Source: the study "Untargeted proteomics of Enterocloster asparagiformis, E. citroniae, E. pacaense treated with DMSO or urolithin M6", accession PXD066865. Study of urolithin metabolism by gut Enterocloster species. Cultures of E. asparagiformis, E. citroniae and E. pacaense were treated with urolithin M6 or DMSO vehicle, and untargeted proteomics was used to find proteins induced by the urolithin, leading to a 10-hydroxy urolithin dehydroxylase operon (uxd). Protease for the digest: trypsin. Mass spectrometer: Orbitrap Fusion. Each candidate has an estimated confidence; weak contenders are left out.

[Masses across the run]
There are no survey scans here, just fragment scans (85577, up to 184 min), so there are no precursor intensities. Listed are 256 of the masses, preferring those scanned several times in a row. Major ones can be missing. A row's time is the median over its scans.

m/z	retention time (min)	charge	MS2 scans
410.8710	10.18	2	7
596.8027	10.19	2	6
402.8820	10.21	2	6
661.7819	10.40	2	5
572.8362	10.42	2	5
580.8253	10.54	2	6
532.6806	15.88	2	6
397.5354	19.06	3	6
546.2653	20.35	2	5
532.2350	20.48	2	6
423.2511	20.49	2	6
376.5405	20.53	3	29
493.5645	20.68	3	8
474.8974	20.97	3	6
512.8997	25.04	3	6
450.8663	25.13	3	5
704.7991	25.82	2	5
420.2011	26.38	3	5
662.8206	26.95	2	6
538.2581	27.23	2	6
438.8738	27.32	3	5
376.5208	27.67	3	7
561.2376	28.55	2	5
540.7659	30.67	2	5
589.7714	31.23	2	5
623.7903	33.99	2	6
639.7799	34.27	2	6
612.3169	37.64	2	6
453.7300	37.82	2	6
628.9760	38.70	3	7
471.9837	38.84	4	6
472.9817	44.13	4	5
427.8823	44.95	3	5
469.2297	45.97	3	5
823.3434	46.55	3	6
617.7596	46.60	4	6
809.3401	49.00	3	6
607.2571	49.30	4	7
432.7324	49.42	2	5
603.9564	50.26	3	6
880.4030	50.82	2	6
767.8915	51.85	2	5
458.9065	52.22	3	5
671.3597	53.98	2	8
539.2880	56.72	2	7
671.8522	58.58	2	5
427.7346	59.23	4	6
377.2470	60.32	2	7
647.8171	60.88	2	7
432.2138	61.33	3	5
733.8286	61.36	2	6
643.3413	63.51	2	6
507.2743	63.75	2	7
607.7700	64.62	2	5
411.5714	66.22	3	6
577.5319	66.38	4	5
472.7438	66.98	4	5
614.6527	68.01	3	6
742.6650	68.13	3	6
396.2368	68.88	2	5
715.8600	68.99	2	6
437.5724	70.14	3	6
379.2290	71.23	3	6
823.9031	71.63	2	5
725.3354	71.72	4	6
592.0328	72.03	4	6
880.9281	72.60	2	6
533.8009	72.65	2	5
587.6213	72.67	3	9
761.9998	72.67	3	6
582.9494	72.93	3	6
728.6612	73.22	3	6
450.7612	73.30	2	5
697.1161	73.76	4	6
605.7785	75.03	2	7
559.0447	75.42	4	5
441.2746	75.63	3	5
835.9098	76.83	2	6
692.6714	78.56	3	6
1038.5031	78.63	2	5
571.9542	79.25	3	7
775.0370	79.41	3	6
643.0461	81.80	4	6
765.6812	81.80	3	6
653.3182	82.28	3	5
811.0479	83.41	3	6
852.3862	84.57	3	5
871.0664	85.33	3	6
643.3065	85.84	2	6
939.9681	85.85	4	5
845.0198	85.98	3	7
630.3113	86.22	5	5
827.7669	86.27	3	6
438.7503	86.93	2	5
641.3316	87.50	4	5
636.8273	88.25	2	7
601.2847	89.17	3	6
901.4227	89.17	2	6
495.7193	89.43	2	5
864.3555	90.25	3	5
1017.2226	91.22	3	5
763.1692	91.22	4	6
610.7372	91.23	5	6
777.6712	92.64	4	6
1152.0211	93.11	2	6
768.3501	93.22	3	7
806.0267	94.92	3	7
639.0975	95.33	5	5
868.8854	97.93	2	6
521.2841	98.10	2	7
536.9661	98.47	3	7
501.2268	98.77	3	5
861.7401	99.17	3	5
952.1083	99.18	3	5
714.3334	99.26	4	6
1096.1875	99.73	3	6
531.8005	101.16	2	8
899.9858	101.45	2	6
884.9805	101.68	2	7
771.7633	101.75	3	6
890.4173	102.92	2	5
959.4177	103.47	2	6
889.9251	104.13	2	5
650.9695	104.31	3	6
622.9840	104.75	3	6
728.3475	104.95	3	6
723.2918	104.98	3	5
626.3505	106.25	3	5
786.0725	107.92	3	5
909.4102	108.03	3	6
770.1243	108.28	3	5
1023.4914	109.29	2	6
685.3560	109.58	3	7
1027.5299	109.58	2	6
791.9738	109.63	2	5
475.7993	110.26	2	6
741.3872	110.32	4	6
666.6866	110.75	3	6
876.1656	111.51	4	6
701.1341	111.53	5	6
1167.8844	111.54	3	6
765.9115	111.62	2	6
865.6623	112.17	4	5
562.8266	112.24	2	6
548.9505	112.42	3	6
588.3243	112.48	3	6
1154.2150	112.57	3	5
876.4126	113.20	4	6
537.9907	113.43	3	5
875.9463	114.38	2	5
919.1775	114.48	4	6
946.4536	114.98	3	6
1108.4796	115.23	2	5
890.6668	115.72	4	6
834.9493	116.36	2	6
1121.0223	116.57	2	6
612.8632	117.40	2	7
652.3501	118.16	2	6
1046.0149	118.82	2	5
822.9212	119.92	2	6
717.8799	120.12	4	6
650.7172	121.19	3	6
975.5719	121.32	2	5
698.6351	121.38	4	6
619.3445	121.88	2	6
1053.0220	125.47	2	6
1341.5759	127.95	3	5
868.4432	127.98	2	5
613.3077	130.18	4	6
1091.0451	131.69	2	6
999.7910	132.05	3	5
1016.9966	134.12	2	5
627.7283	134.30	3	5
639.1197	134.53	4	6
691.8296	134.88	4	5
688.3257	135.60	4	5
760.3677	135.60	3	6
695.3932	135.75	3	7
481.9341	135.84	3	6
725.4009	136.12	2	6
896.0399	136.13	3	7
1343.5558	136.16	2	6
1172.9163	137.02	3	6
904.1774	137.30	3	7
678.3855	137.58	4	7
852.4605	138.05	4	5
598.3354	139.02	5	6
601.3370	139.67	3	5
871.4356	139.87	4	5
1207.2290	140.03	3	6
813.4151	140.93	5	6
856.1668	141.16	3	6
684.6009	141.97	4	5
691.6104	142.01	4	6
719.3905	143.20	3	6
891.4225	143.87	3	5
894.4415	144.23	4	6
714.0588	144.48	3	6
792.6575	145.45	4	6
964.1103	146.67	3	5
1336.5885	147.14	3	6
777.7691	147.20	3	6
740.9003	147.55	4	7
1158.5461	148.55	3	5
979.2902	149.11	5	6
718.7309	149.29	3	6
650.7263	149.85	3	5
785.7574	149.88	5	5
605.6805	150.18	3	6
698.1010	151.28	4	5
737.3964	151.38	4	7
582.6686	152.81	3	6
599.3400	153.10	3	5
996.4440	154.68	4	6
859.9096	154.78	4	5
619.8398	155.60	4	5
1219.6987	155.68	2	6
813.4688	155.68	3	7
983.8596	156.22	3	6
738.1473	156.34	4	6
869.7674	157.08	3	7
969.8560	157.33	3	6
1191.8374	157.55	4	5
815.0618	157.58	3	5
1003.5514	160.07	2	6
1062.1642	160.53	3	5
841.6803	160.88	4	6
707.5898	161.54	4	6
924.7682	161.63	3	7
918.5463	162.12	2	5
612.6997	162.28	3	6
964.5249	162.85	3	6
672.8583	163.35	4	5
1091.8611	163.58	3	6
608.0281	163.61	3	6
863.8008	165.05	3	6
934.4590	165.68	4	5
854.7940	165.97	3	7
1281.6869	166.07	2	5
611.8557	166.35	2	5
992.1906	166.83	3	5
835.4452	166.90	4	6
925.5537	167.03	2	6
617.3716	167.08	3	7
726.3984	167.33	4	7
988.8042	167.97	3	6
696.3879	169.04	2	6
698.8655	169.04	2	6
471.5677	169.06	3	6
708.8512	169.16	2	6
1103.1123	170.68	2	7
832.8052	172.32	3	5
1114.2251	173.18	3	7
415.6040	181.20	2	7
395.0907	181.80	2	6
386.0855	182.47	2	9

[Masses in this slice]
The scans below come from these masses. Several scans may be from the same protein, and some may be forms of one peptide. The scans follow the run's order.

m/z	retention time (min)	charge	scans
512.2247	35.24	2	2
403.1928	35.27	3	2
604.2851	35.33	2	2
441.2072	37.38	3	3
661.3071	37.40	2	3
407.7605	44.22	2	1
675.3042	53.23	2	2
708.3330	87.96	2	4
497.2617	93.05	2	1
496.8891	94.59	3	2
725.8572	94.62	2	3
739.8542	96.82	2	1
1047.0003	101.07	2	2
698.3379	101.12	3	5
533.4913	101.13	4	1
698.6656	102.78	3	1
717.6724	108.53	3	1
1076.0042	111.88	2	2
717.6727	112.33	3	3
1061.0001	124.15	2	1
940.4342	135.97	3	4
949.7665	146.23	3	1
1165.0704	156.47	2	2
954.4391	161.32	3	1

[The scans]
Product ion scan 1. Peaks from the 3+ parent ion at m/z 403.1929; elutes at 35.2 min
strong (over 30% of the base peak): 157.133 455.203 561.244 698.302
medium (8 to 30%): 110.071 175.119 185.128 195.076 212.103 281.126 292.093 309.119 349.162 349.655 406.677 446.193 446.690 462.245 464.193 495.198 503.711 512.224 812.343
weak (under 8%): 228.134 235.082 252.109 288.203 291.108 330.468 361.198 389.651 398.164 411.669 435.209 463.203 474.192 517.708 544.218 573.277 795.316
Ions assigned: 175.119 is y1; 464.193 is y3; 561.244 is y4; 281.126 is y4++; 698.302 is y5; 349.655 is y5++; 812.343 is y6; 406.677 is y6++; 455.203 is y7++; 512.224 is y8++; 185.128 is b2; 544.218 is y4-NH3; 795.316 is y6-NH3; 398.164 is y6-NH3++; 446.690 is y7-NH3++; 503.711 is y8-NH3++; 157.133 is a2; 212.103 is int(NP); 228.134 is int(LN); 252.109 is int(NH); 349.162 is int(PNH); 463.203 is int(NPNH); 110.071 is immonium H
Best match: ALNPNHPC[+58.0055]QR, 90%

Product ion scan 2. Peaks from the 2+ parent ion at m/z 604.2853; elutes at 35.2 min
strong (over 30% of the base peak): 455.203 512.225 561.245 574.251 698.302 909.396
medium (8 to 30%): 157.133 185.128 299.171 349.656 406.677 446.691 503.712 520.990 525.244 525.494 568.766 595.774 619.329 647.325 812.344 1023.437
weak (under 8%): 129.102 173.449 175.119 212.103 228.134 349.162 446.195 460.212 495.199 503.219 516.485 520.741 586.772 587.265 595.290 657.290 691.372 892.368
The same neutral mass as scan 1, at another charge and at about the same time. Recurring here: that scan's y1, y4, y5, y5++, y6, y6++, y7++ and y8++.
Ions assigned: 175.119 is y1; 561.245 is y4; 698.302 is y5; 349.656 is y5++; 812.344 is y6; 406.677 is y6++; 909.396 is y7; 455.203 is y7++; 1023.437 is y8; 512.225 is y8++; 568.766 is y9++; 185.128 is b2; 299.171 is b3; 647.325 is b6; 892.368 is y7-NH3; 446.691 is y7-NH3++; 503.712 is y8-NH3++; 157.133 is a2; 619.329 is a6; 595.774 is prec-NH3++; 212.103 is int(NP); 228.134 is int(LN); 349.162 is int(PNH)
Best match: ALNPNHPC[+58.0055]QR, 90%

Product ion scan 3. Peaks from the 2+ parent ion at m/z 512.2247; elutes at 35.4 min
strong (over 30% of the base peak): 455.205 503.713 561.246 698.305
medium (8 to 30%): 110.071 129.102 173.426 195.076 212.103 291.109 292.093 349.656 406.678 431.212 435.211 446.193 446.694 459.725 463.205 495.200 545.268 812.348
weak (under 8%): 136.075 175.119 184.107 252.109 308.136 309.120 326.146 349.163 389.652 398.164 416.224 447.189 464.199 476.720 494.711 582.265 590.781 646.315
Against scan 2, this peptide measures about 184.12 Da lighter. Recurring here: that scan's y1, y4, y5, y5++, y6, y6++ and y7++. Shifted by that mass: that scan's b6 to 463.205 (b4 here).
Ions assigned: 175.119 is y1; 561.246 is y4; 698.305 is y5; 349.656 is y5++; 812.348 is y6; 406.678 is y6++; 455.205 is y7++; 212.103 is b2; 326.146 is b3; 463.205 is b4; 398.164 is y6-NH3++; 446.694 is y7-NH3++; 195.076 is b2-NH3; 308.136 is b3-H2O; 309.120 is b3-NH3; 184.107 is a2; 435.211 is a4; 503.713 is prec-NH3++; 252.109 is int(NH); 349.163 is int(PNH); 110.071 is immonium H
Best match: NPNHPC[+58.0055]QR, 90%

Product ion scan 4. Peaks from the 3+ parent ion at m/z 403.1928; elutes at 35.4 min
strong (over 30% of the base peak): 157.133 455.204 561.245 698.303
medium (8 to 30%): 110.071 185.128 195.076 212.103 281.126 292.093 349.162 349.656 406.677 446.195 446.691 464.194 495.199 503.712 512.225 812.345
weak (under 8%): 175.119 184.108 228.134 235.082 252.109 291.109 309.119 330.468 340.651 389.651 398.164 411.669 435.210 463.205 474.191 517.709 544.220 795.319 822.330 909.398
The same precursor as scan 1 and at about the same time. The peaks in common include scan 1's y4, y4++, y5, y5++, y6, y6++, y7++ and y8++.
Ions assigned: 175.119 is y1; 464.194 is y3; 561.245 is y4; 281.126 is y4++; 698.303 is y5; 349.656 is y5++; 812.345 is y6; 406.677 is y6++; 909.398 is y7; 455.204 is y7++; 512.225 is y8++; 185.128 is b2; 544.220 is y4-NH3; 795.319 is y6-NH3; 398.164 is y6-NH3++; 446.691 is y7-NH3++; 503.712 is y8-NH3++; 157.133 is a2; 184.108 is int(NP-CO); 212.103 is int(NP); 228.134 is int(LN); 252.109 is int(NH); 349.162 is int(PNH); 463.205 is int(NPNH); 110.071 is immonium H
Best match: ALNPNHPC[+58.0055]QR, 90%

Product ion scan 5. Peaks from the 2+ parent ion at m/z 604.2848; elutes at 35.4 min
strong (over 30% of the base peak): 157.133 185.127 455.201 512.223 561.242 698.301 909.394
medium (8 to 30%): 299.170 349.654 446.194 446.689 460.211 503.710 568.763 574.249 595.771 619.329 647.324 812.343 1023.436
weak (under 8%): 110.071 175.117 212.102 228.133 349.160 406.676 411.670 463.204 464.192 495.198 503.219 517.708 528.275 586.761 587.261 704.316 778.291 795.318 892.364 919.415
Same precursor as scan 2 and at about the same time. Recurring here: scan 2's y5++, y6, y6++, y7, y7++, y8, y8++ and y9++.
Ions assigned: 175.117 is y1; 464.192 is y3; 561.242 is y4; 698.301 is y5; 349.654 is y5++; 812.343 is y6; 406.676 is y6++; 909.394 is y7; 455.201 is y7++; 1023.436 is y8; 512.223 is y8++; 568.763 is y9++; 185.127 is b2; 299.170 is b3; 647.324 is b6; 795.318 is y6-NH3; 892.364 is y7-NH3; 446.689 is y7-NH3++; 503.710 is y8-NH3++; 157.133 is a2; 619.329 is a6; 595.771 is prec-NH3++; 212.102 is int(NP); 228.133 is int(LN); 349.160 is int(PNH); 463.204 is int(NPNH); 110.071 is immonium H
Best match: ALNPNHPC[+58.0055]QR, 90%

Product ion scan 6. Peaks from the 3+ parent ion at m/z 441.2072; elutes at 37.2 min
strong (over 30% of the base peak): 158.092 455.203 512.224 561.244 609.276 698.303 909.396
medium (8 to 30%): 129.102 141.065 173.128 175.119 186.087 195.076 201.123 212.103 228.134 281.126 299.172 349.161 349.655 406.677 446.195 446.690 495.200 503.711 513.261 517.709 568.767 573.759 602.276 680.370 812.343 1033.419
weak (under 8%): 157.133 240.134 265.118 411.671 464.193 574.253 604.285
Relative to scan 1, this peptide measures about 114.04 Da heavier. The peaks in common include scan 1's y4, y4++, y5, y5++, y6, y6++, y7++ and y8++. Shifted by that mass: scan 1's b2 to 299.172 (b3 here).
Ions assigned: 175.119 is y1; 464.193 is y3; 561.244 is y4; 281.126 is y4++; 698.303 is y5; 349.655 is y5++; 812.343 is y6; 406.677 is y6++; 909.396 is y7; 455.203 is y7++; 512.224 is y8++; 568.767 is y9++; 604.285 is y10++; 186.087 is b2; 299.172 is b3; 574.253 is b10++; 446.690 is y7-NH3++; 503.711 is y8-NH3++; 158.092 is a2; 212.103 is int(NP); 228.134 is int(LN); 349.161 is int(PNH)
Best match: NALNPNHPC[+58.0055]QR, 90%

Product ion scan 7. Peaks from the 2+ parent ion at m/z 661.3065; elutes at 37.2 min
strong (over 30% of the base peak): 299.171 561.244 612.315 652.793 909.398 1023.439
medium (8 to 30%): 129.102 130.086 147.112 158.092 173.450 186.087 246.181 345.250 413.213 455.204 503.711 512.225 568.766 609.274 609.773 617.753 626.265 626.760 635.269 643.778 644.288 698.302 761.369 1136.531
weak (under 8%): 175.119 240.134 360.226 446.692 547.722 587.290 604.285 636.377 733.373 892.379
The same neutral mass as scan 6, in a different charge state and at about the same time. The peaks in common include that scan's y1, y4, y5, y7, y7++, y8++, y9++ and y10++.
Ions assigned: 175.119 is y1; 561.244 is y4; 698.302 is y5; 909.398 is y7; 455.204 is y7++; 1023.439 is y8; 512.225 is y8++; 1136.531 is y9; 568.766 is y9++; 604.285 is y10++; 186.087 is b2; 299.171 is b3; 413.213 is b4; 761.369 is b7; 892.379 is y7-NH3; 446.692 is y7-NH3++; 503.711 is y8-NH3++; 158.092 is a2; 733.373 is a7; 652.793 is prec-NH3++
Best match: NALNPNHPC[+58.0055]QR, 90%

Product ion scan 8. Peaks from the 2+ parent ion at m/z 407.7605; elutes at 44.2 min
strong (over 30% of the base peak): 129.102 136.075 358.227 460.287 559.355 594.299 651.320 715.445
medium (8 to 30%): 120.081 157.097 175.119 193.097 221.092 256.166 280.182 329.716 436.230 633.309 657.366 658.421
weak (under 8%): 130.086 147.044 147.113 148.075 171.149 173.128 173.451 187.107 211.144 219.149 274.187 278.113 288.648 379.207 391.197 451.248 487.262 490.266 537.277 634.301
Ions assigned: 175.119 is y1; 274.187 is y2; 460.287 is y3; 559.355 is y4; 280.182 is y4++; 658.421 is y5; 329.716 is y5++; 715.445 is y6; 358.227 is y6++; 157.097 is b2; 256.166 is b3; 129.102 is a2
Best match: VGVVK[+58.0055]VR, 75%

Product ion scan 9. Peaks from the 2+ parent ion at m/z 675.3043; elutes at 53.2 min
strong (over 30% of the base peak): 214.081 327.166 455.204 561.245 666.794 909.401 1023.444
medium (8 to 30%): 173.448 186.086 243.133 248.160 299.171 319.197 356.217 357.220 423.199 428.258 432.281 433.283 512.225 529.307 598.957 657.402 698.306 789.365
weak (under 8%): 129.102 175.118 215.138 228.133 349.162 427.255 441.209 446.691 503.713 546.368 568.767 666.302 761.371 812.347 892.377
Ions assigned: 175.118 is y1; 561.245 is y4; 698.306 is y5; 812.347 is y6; 909.401 is y7; 455.204 is y7++; 1023.444 is y8; 512.225 is y8++; 568.767 is y9++; 214.081 is b2; 327.166 is b3; 441.209 is b4; 789.365 is b7; 892.377 is y7-NH3; 446.691 is y7-NH3++; 503.713 is y8-NH3++; 423.199 is b4-H2O; 186.086 is a2; 299.171 is a3; 761.371 is a7; 666.302 is prec-H2O++; 666.794 is prec-NH3++; 228.133 is int(LN); 349.162 is int(PNH)
Best match: [+27.9949]-NALNPNHPC[+58.0055]QR, 35%

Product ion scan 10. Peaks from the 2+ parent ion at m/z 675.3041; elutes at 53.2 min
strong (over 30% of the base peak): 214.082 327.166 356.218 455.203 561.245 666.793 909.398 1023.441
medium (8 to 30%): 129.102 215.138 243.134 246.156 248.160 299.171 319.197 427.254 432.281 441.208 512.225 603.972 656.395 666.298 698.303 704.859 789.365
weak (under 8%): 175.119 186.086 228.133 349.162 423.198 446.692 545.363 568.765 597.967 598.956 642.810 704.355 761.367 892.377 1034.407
Ions assigned: 175.119 is y1; 561.245 is y4; 698.303 is y5; 909.398 is y7; 455.203 is y7++; 1023.441 is y8; 512.225 is y8++; 568.765 is y9++; 214.082 is b2; 327.166 is b3; 441.208 is b4; 789.365 is b7; 892.377 is y7-NH3; 446.692 is y7-NH3++; 423.198 is b4-H2O; 186.086 is a2; 299.171 is a3; 761.367 is a7; 666.298 is prec-H2O++; 666.793 is prec-NH3++; 228.133 is int(LN); 349.162 is int(PNH)
Best match: [+27.9949]-NALNPNHPC[+58.0055]QR, 35%

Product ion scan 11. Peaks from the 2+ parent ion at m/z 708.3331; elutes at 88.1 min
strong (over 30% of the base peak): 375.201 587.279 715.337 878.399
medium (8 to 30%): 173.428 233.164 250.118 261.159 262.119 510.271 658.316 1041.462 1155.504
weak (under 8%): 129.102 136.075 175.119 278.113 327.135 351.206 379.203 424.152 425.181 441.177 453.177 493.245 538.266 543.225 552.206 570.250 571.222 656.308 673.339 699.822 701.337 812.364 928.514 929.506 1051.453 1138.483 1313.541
Ions assigned: 175.119 is y1; 587.279 is y5; 658.316 is y6; 715.337 is y7; 878.399 is y8; 1155.504 is y10; 261.159 is b2; 375.201 is b3; 538.266 is b4; 1041.462 is b9; 570.250 is y5-NH3; 1138.483 is y10-NH3; 812.364 is b7-NH3; 233.164 is a2; 510.271 is a4; 699.822 is prec-NH3++; 250.118 is int(NY-CO); 262.119 is int(FN); 278.113 is int(NY); 327.135 is int(YY); 425.181 is int(FNY); 441.177 is int(NYY); 136.075 is immonium Y
Best match: LFNYYGAPDAER, 99%

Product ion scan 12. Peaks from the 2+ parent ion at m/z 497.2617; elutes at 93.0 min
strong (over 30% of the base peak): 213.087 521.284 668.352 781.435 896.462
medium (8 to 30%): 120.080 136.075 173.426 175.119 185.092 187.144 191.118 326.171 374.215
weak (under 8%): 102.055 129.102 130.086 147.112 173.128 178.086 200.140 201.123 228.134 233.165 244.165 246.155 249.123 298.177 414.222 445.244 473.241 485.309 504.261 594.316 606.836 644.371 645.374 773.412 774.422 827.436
Ions assigned: 175.119 is y1; 246.155 is y2; 374.215 is y3; 521.284 is y4; 668.352 is y5; 781.435 is y6; 896.462 is y7; 213.087 is b2; 326.171 is b3; 473.241 is b4; 504.261 is y4-NH3; 185.092 is a2; 298.177 is a3; 445.244 is a4; 120.080 is immonium F
Best match: PDIFFQAR, 99%

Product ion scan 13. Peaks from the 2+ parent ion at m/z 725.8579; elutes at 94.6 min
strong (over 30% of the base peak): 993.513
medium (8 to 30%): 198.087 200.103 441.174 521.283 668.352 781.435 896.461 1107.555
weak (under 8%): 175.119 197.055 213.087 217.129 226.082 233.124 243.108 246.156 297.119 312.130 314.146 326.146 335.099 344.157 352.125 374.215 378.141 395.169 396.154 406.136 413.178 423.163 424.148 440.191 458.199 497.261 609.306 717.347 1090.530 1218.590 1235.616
Against scan 12, the neutral mass is about 457.19 Da heavier. Recurring here: scan 12's y1, y2, y3, y4, y5, y6 and y7.
Ions assigned: 175.119 is y1; 246.156 is y2; 374.215 is y3; 521.283 is y4; 668.352 is y5; 781.435 is y6; 896.461 is y7; 993.513 is y8; 497.261 is y8++; 1107.555 is y9; 1235.616 is y10; 344.157 is b4; 458.199 is b5; 1090.530 is y9-NH3; 1218.590 is y10-NH3; 609.306 is y10-H2O++; 198.087 is b3-H2O; 326.146 is b4-H2O; 440.191 is b5-H2O; 441.174 is b5-NH3; 717.347 is prec-NH3++; 200.103 is int(AQ); 213.087 is int(PD); 243.108 is int(QN); 314.146 is int(AQN)
Best match: GSAQNPDIFFQAR, 99%

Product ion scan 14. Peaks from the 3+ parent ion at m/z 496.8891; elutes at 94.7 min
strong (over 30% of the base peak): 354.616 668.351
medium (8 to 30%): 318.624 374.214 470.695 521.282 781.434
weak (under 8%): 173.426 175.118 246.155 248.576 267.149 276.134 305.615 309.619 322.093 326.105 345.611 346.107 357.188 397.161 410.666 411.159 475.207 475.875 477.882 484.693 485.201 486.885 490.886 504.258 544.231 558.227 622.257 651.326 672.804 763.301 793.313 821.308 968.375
Compared with scan 13, this peptide measures about 37.94 Da heavier. Recurring here: scan 13's y1, y2, y3, y4, y5 and y6.
Ions assigned: 175.118 is y1; 246.155 is y2; 374.214 is y3; 521.282 is y4; 668.351 is y5; 781.434 is y6; 672.804 is y11++; 477.882 is y12+++; 821.308 is b8; 968.375 is b9; 357.188 is y3-NH3; 504.258 is y4-NH3; 651.326 is y5-NH3; 793.313 is a8; 490.886 is prec-H2O+++
Best match: GSAQNPDIFFQAR and a calcium ion in place of two protons (+37.947 Da), position not fixed by the fragments, 90%

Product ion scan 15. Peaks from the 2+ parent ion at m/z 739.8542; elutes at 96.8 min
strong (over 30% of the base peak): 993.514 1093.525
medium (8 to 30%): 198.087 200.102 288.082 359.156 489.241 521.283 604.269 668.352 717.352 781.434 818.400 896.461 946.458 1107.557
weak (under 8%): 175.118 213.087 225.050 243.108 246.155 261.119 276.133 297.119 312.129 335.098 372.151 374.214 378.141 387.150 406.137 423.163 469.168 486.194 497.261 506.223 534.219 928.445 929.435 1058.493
Ions assigned: 175.118 is y1; 246.155 is y2; 374.214 is y3; 521.283 is y4; 668.352 is y5; 781.434 is y6; 896.461 is y7; 993.514 is y8; 497.261 is y8++; 1107.557 is y9; 372.151 is b4; 486.194 is b5; 469.168 is b5-NH3; 200.102 is int(AQ); 213.087 is int(PD); 243.108 is int(QN); 276.133 is int(FQ)
Best match: [+27.9949]-GSAQNPDIFFQAR, 30% or GS[+27.9949]AQNPDIFFQAR, 15%
These differ only in where the modification sits.

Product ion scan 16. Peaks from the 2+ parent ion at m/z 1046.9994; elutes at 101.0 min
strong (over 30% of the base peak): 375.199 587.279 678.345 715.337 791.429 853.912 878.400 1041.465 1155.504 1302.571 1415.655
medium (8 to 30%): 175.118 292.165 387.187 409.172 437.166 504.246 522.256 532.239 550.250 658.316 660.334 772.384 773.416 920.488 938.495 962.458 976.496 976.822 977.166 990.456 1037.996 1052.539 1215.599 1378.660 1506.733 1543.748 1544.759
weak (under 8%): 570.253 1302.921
Compared with scan 11, the neutral mass is about 677.33 Da heavier. The peaks in common include that scan's y1, y5, y6, y7, y8 and y10. Shifted by that mass: scan 11's b2 to 938.495 (b8 here), b3 to 1052.539 (b9 here), b4 to 1215.599 (b10 here).
Ions assigned: 175.118 is y1; 375.199 is y3; 587.279 is y5; 658.316 is y6; 715.337 is y7; 878.400 is y8; 1041.465 is y9; 1155.504 is y10; 1302.571 is y11; 1415.655 is y12; 1543.748 is y13; 772.384 is y13++; 853.912 is y14++; 990.456 is y17++; 387.187 is b4; 550.250 is b5; 678.345 is b6; 791.429 is b7; 938.495 is b8; 1052.539 is b9; 1215.599 is b10; 1378.660 is b11; 1506.733 is b13; 570.253 is y5-NH3; 532.239 is b5-H2O; 660.334 is b6-H2O; 773.416 is b7-H2O; 920.488 is b8-H2O; 522.256 is a5; 1037.996 is prec-H2O++; 292.165 is int(YK); 437.166 is int(GTDY); 1544.759 is y13 isotope
Best match: IGTDYKLFNYYGAPDAER, 99%

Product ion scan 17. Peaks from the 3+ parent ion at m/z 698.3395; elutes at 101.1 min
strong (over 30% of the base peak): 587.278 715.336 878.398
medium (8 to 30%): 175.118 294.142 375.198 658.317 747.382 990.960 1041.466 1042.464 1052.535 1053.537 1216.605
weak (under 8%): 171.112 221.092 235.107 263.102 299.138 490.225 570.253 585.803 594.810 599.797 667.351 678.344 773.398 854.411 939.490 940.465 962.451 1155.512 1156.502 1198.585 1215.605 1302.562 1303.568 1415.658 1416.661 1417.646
The same neutral mass as scan 16, in a different charge state and at about the same time. Recurring here: scan 16's y5, y6, y7, y8, y9, y10, y11 and y12.
Ions assigned: 175.118 is y1; 375.198 is y3; 490.225 is y4; 587.278 is y5; 294.142 is y5++; 658.317 is y6; 715.336 is y7; 878.398 is y8; 1041.466 is y9; 1155.512 is y10; 1302.562 is y11; 1415.658 is y12; 171.112 is b2; 678.344 is b6; 1052.535 is b9; 1215.605 is b10; 570.253 is y5-NH3; 1198.585 is b10-NH3; 599.797 is b10-NH3++; 221.092 is int(YG); 1042.464 is y9 isotope; 1053.537 is b9 isotope; 1303.568 is y11 isotope
Best match: IGTDYKLFNYYGAPDAER, 99%

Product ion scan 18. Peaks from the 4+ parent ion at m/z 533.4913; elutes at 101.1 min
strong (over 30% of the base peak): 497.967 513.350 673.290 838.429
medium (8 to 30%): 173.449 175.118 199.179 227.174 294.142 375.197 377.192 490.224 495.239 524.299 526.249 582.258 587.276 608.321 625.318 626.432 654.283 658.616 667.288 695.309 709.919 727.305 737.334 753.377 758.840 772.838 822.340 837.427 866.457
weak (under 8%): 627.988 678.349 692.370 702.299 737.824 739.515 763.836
Ions assigned: nothing assigned
Best match: no peptide assigned

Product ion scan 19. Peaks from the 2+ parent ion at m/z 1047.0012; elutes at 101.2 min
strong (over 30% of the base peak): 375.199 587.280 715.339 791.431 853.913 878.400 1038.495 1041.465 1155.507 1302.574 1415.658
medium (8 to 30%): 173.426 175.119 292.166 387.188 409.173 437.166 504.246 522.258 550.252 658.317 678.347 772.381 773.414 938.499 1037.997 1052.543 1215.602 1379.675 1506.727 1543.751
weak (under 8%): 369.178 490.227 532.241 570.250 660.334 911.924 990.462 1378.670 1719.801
The same precursor as scan 16 and at about the same time. Recurring here: scan 16's y9, y10, y11, y12, y13, y13++, y14++ and y17++.
Ions assigned: 175.119 is y1; 375.199 is y3; 490.227 is y4; 587.280 is y5; 658.317 is y6; 715.339 is y7; 878.400 is y8; 1041.465 is y9; 1155.507 is y10; 1302.574 is y11; 1415.658 is y12; 1543.751 is y13; 772.381 is y13++; 853.913 is y14++; 990.462 is y17++; 387.188 is b4; 550.252 is b5; 678.347 is b6; 791.431 is b7; 938.499 is b8; 1052.543 is b9; 1215.602 is b10; 1378.670 is b11; 1506.727 is b13; 570.250 is y5-NH3; 369.178 is b4-H2O; 532.241 is b5-H2O; 660.334 is b6-H2O; 773.414 is b7-H2O; 522.258 is a5; 1037.997 is prec-H2O++; 1038.495 is prec-NH3++; 292.166 is int(YK); 437.166 is int(GTDY); 1379.675 is b11 isotope
Best match: IGTDYKLFNYYGAPDAER, 99%

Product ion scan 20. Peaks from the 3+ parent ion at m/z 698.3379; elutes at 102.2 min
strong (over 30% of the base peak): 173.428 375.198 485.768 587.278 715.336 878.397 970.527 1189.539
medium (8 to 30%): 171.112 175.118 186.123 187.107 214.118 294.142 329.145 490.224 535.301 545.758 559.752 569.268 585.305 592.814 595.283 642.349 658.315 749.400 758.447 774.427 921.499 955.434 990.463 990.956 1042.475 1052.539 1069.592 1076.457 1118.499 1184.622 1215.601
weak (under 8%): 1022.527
The same neutral mass as scan 19, at another charge. Shared peaks include that scan's y1, y3, y4, y5, y6, y7, y8 and y17++.
Ions assigned: 175.118 is y1; 375.198 is y3; 490.224 is y4; 587.278 is y5; 294.142 is y5++; 658.315 is y6; 715.336 is y7; 878.397 is y8; 990.463 is y17++; 171.112 is b2; 1052.539 is b9; 1215.601 is b10; 569.268 is y5-H2O; 990.956 is y17++ isotope
Best match: IGTDYKLFNYYGAPDAER, 99%

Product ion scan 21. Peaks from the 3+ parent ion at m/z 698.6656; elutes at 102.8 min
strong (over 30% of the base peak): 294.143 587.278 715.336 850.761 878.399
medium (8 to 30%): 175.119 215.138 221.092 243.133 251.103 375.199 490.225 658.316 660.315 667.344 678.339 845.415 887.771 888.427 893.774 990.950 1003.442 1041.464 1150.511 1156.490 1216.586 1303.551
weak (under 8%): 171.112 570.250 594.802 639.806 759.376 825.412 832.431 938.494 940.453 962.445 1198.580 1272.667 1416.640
Compared with scan 17, the neutral mass is about 0.98 Da heavier. Shared peaks include scan 17's y3, y4, y5, y5++, y6, y7, y8 and y9. Moved by the same mass: scan 17's b10 to 1216.586, y10 to 1156.490, y11 to 1303.551, y12 to 1416.640.
Ions assigned: 175.119 is y1; 375.199 is y3; 490.225 is y4; 587.278 is y5; 294.143 is y5++; 658.316 is y6; 715.336 is y7; 878.399 is y8; 1041.464 is y9; 1156.490 is y10; 1303.551 is y11; 1416.640 is y12; 962.445 is y16++; 990.950 is y17++; 171.112 is b2; 678.339 is b6; 938.494 is b8; 1216.586 is b10; 570.250 is y5-NH3; 1198.580 is b10-H2O; 221.092 is int(YG)
Best match: IGTDYKLFN[+0.9840]YYGAPDAER, 99%

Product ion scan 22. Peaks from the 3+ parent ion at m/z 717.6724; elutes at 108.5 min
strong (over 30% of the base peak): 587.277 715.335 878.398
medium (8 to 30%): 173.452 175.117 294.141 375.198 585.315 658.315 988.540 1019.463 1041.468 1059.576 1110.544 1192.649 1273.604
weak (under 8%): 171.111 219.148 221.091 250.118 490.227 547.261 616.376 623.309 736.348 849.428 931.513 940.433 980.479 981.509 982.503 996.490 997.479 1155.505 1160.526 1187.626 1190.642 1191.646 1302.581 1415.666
Against scan 17, this peptide measures about 58.00 Da heavier. Shared peaks include scan 17's y5++, y6, y7, y8, y9, y10, y11 and y12. Shifted by that mass: scan 17's b6 to 736.348, b9 to 1110.544, b10 to 1273.604.
Ions assigned: 175.117 is y1; 375.198 is y3; 490.227 is y4; 587.277 is y5; 294.141 is y5++; 658.315 is y6; 715.335 is y7; 878.398 is y8; 1041.468 is y9; 1155.505 is y10; 1302.581 is y11; 1415.666 is y12; 940.433 is y15++; 1019.463 is y17++; 171.111 is b2; 736.348 is b6; 849.428 is b7; 996.490 is b8; 1110.544 is b9; 1273.604 is b10; 547.261 is b9-NH3++; 221.091 is int(YG)
Best match: IGTDYK[+58.0055]LFNYYGAPDAER, 70%

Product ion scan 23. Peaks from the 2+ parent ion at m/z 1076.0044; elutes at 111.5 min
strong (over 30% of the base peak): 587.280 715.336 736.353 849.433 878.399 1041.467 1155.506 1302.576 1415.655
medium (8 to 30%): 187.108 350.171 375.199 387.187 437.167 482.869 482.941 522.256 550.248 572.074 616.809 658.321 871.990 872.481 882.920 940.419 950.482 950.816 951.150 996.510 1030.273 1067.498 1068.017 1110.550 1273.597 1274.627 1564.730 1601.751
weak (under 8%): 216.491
Compared with scan 17, the neutral mass is about 58.00 Da heavier. Shared peaks include that scan's y5, y6, y7, y8, y9, y10, y11 and y12. Shifted by that mass: that scan's b6 to 736.353, b9 to 1110.550, b10 to 1273.597.
Ions assigned: 375.199 is y3; 587.280 is y5; 658.321 is y6; 715.336 is y7; 878.399 is y8; 1041.467 is y9; 1155.506 is y10; 1302.576 is y11; 1415.655 is y12; 1601.751 is y13; 882.920 is y14++; 940.419 is y15++; 387.187 is b4; 550.248 is b5; 736.353 is b6; 849.433 is b7; 996.510 is b8; 1110.550 is b9; 1273.597 is b10; 1564.730 is b13; 522.256 is a5; 1067.498 is prec-NH3++; 350.171 is int(YK[+58.0055]); 437.167 is int(GTDY)
Best match: IGTDYK[+58.0055]LFNYYGAPDAER, 75%

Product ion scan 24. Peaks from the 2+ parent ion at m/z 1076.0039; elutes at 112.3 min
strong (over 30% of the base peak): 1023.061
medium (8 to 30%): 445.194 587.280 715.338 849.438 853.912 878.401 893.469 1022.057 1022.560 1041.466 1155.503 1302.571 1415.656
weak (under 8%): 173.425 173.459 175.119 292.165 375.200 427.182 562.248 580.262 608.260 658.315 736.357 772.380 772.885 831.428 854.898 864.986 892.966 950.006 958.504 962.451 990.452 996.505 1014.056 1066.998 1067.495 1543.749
Ions assigned: nothing assigned
Best match: no reliable match

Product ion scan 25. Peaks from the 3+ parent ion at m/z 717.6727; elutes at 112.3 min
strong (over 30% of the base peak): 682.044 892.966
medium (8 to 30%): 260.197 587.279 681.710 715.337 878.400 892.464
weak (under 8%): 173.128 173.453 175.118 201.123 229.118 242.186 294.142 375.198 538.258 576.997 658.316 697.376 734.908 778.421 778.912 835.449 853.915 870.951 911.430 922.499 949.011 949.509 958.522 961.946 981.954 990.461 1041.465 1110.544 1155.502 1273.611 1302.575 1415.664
Ions assigned: nothing assigned
Best match: not identified

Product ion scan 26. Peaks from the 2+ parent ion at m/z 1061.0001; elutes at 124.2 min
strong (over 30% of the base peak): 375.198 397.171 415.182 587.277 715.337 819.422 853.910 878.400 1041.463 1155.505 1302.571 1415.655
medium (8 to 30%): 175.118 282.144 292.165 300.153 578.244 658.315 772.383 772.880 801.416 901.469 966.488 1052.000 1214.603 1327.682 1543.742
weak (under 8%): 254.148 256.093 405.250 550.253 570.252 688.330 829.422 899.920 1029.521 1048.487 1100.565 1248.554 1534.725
Against scan 17, this peptide measures about 27.99 Da heavier. The peaks in common include that scan's y5, y6, y7, y8, y9, y10, y11 and y12.
Ions assigned: 175.118 is y1; 375.198 is y3; 587.277 is y5; 658.315 is y6; 715.337 is y7; 878.400 is y8; 1041.463 is y9; 1155.505 is y10; 1302.571 is y11; 1415.655 is y12; 1543.742 is y13; 772.383 is y13++; 853.910 is y14++; 300.153 is b3; 415.182 is b4; 578.244 is b5; 819.422 is b7; 966.488 is b8; 1534.725 is b13; 570.252 is y5-NH3; 282.144 is b3-H2O; 397.171 is b4-H2O; 688.330 is b6-H2O; 801.416 is b7-H2O; 550.253 is a5; 1052.000 is prec-H2O++; 292.165 is int(YK); 405.250 is int(YKL); 772.880 is y13++ isotope
Best match: [+27.9949]-IGTDYKLFNYYGAPDAER, 90%

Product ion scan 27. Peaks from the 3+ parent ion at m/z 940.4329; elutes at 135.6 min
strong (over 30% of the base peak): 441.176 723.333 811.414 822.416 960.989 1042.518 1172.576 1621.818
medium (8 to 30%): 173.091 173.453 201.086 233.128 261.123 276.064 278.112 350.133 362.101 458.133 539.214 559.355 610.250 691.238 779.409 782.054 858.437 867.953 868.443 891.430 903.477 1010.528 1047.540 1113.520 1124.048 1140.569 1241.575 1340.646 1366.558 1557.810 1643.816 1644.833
Ions assigned: 559.355 is y5; 1113.520 is y9; 1241.575 is y10; 1340.646 is y11; 1621.818 is y14; 811.414 is y14++; 867.953 is y15++; 903.477 is y16++; 960.989 is y17++; 1042.518 is y18++; 1124.048 is y19++; 1172.576 is y20++; 201.086 is b2; 362.101 is b3; 1366.558 is b12; 779.409 is y14-CH4SO++; 458.133 is b4-H2O; 173.091 is a2; 233.128 is int(PY-CO); 261.123 is int(PY); 276.064 is int(C[+58.0055]N); 350.133 is int(YDA); 539.214 is int(PYYD); 610.250 is int(PYYDA); 723.333 is int(PYYDAL)
Best match: EAC[+58.0055]NPYYDALPAIVQEYM[+15.9949]DKVNAK, 90%

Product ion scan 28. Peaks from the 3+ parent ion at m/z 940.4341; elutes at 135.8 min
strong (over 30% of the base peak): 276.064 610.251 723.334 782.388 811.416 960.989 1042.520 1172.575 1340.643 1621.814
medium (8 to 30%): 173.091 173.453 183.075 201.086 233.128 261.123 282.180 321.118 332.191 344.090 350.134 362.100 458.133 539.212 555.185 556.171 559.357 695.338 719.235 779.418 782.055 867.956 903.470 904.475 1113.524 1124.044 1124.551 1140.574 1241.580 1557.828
Same precursor as scan 27 and at about the same time. Recurring here: scan 27's y14, y14++, y15++, y16++, y17++, y18++, y19++ and y20++.
Ions assigned: 332.191 is y3; 559.357 is y5; 1113.524 is y9; 1241.580 is y10; 1340.643 is y11; 1621.814 is y14; 811.416 is y14++; 867.956 is y15++; 903.470 is y16++; 960.989 is y17++; 1042.520 is y18++; 1124.044 is y19++; 1172.575 is y20++; 201.086 is b2; 362.100 is b3; 1557.828 is y14-CH4SO; 779.418 is y14-CH4SO++; 1140.574 is y20-CH4SO++; 183.075 is b2-H2O; 344.090 is b3-H2O; 458.133 is b4-H2O; 555.185 is b5-H2O; 556.171 is b5-NH3; 719.235 is b6-NH3; 173.091 is a2; 233.128 is int(PY-CO); 261.123 is int(PY); 276.064 is int(C[+58.0055]N); 282.180 is int(ALP); 350.134 is int(YDA); 539.212 is int(PYYD); 610.251 is int(PYYDA); 723.334 is int(PYYDAL); 1124.551 is y19++ isotope
Best match: EAC[+58.0055]NPYYDALPAIVQEYM[+15.9949]DKVNAK, 90%

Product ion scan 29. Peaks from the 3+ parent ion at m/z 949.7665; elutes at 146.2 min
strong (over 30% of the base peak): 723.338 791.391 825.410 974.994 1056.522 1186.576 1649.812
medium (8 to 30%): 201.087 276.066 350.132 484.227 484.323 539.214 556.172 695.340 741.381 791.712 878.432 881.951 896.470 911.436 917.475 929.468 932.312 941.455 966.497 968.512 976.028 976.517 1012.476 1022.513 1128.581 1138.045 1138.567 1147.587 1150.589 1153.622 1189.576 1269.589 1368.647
Ions assigned: nothing assigned
Best match: no confident match

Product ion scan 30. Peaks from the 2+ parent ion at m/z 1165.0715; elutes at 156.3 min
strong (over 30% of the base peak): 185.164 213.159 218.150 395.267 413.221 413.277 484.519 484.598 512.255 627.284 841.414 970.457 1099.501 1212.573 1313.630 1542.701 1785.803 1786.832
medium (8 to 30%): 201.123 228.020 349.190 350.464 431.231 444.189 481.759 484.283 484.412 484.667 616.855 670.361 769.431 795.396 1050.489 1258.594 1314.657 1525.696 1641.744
Ions assigned: 218.150 is y2; 349.190 is y3; 512.255 is y4; 627.284 is y5; 841.414 is y7; 970.457 is y8; 1099.501 is y9; 1212.573 is y10; 1313.630 is y11; 1542.701 is y13; 1785.803 is y16; 213.159 is b2; 413.277 is b4; 201.123 is y2-NH3; 1050.489 is y19-NH3++; 395.267 is b4-H2O; 670.361 is b7-H2O; 769.431 is b8-H2O; 185.164 is a2
Best match: VIISMGSVNDTIEETIDYMAK, 99%

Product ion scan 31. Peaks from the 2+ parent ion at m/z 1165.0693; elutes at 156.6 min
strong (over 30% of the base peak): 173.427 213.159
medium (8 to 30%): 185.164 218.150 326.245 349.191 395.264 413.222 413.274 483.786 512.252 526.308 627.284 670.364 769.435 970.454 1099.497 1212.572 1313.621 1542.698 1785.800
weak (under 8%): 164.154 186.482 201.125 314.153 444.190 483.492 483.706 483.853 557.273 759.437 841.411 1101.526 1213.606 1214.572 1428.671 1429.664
The same precursor as scan 30 and at about the same time. Recurring here: that scan's y5, y7, y8, y9, y10, y11, y13 and y16.
Ions assigned: 218.150 is y2; 349.191 is y3; 512.252 is y4; 627.284 is y5; 841.411 is y7; 970.454 is y8; 1099.497 is y9; 1212.572 is y10; 1313.621 is y11; 1428.671 is y12; 1542.698 is y13; 1785.800 is y16; 213.159 is b2; 326.245 is b3; 413.274 is b4; 201.125 is y2-NH3; 395.264 is b4-H2O; 526.308 is b5-H2O; 670.364 is b7-H2O; 769.435 is b8-H2O; 1213.606 is b12-NH3; 185.164 is a2; 1429.664 is y12 isotope
Best match: VIISMGSVNDTIEETIDYMAK, 99%

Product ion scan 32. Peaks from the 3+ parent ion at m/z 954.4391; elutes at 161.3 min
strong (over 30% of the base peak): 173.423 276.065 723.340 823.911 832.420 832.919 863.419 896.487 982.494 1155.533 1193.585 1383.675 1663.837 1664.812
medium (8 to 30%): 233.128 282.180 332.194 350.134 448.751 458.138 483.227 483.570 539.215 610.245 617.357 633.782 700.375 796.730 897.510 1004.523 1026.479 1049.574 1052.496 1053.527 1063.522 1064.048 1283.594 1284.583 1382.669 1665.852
Ions assigned: 332.194 is y3; 617.357 is y5; 863.419 is y7; 1026.479 is y8; 1155.533 is y9; 1283.594 is y10; 1382.669 is y11; 1663.837 is y14; 832.420 is y14++; 1063.522 is y18++; 1193.585 is y20++; 633.782 is y10-NH3++; 823.911 is y14-NH3++; 458.138 is b4-H2O; 282.180 is int(ALP); 350.134 is int(YDA); 539.215 is int(PYYD); 832.919 is y14++ isotope; 1383.675 is y11 isotope
Best match: EAC[+58.0055]NPYYDALPAIVQEYMDK[+58.0055]VNAK, 40%

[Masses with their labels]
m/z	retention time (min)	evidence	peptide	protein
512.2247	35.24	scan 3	NPNHPC[+58.0055]QR	nifJ
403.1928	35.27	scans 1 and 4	ALNPNHPC[+58.0055]QR	nifJ
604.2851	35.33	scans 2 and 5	ALNPNHPC[+58.0055]QR	nifJ
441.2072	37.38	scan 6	NALNPNHPC[+58.0055]QR	nifJ
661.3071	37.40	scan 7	NALNPNHPC[+58.0055]QR	nifJ
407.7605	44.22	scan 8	VGVVK[+58.0055]VR (uncertain)	nifJ, if the peptide is right
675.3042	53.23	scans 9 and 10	[+27.9949]-NALNPNHPC[+58.0055]QR (only a guess)	nifJ, if the peptide is right
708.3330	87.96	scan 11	LFNYYGAPDAER	nifJ
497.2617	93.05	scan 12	PDIFFQAR	nifJ
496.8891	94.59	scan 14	GSAQNPDIFFQAR plus a calcium ion in place of two protons (+37.947 Da), site not determined	nifJ
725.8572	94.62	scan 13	GSAQNPDIFFQAR	nifJ
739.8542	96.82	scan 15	[+27.9949]-GSAQNPDIFFQAR (only a guess)	nifJ, if the peptide is right
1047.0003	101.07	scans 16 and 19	IGTDYKLFNYYGAPDAER	nifJ
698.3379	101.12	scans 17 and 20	IGTDYKLFNYYGAPDAER	nifJ
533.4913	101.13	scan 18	not assigned	-
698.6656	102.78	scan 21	IGTDYKLFN[+0.9840]YYGAPDAER	nifJ
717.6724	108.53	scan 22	IGTDYK[+58.0055]LFNYYGAPDAER (uncertain)	nifJ, if the peptide is right
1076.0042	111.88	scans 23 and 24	IGTDYK[+58.0055]LFNYYGAPDAER (uncertain)	nifJ, if the peptide is right
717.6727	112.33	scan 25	not assigned	-
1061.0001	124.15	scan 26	[+27.9949]-IGTDYKLFNYYGAPDAER	nifJ
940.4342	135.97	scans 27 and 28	EAC[+58.0055]NPYYDALPAIVQEYM[+15.9949]DKVNAK	nifJ
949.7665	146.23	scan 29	not assigned	-
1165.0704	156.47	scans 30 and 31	VIISMGSVNDTIEETIDYMAK	nifJ
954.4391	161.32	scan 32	EAC[+58.0055]NPYYDALPAIVQEYMDK[+58.0055]VNAK (only a guess)	nifJ, if the peptide is right

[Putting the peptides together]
- Scans 1, 2, 3, 4, 5, 6, 7, 11, 12, 13, 14, 16, 17, 19, 20, 21, 26, 27, 28, 30 and 31: 9 peptides of Pyruvate:ferredoxin oxidoreductase (nifJ, A0A3E2VL12, Enterocloster citroniae). These scans cover residues 206-292 of its 1178 residues. Scans 8, 9, 10, 15, 22, 23 and 32 may belong here too.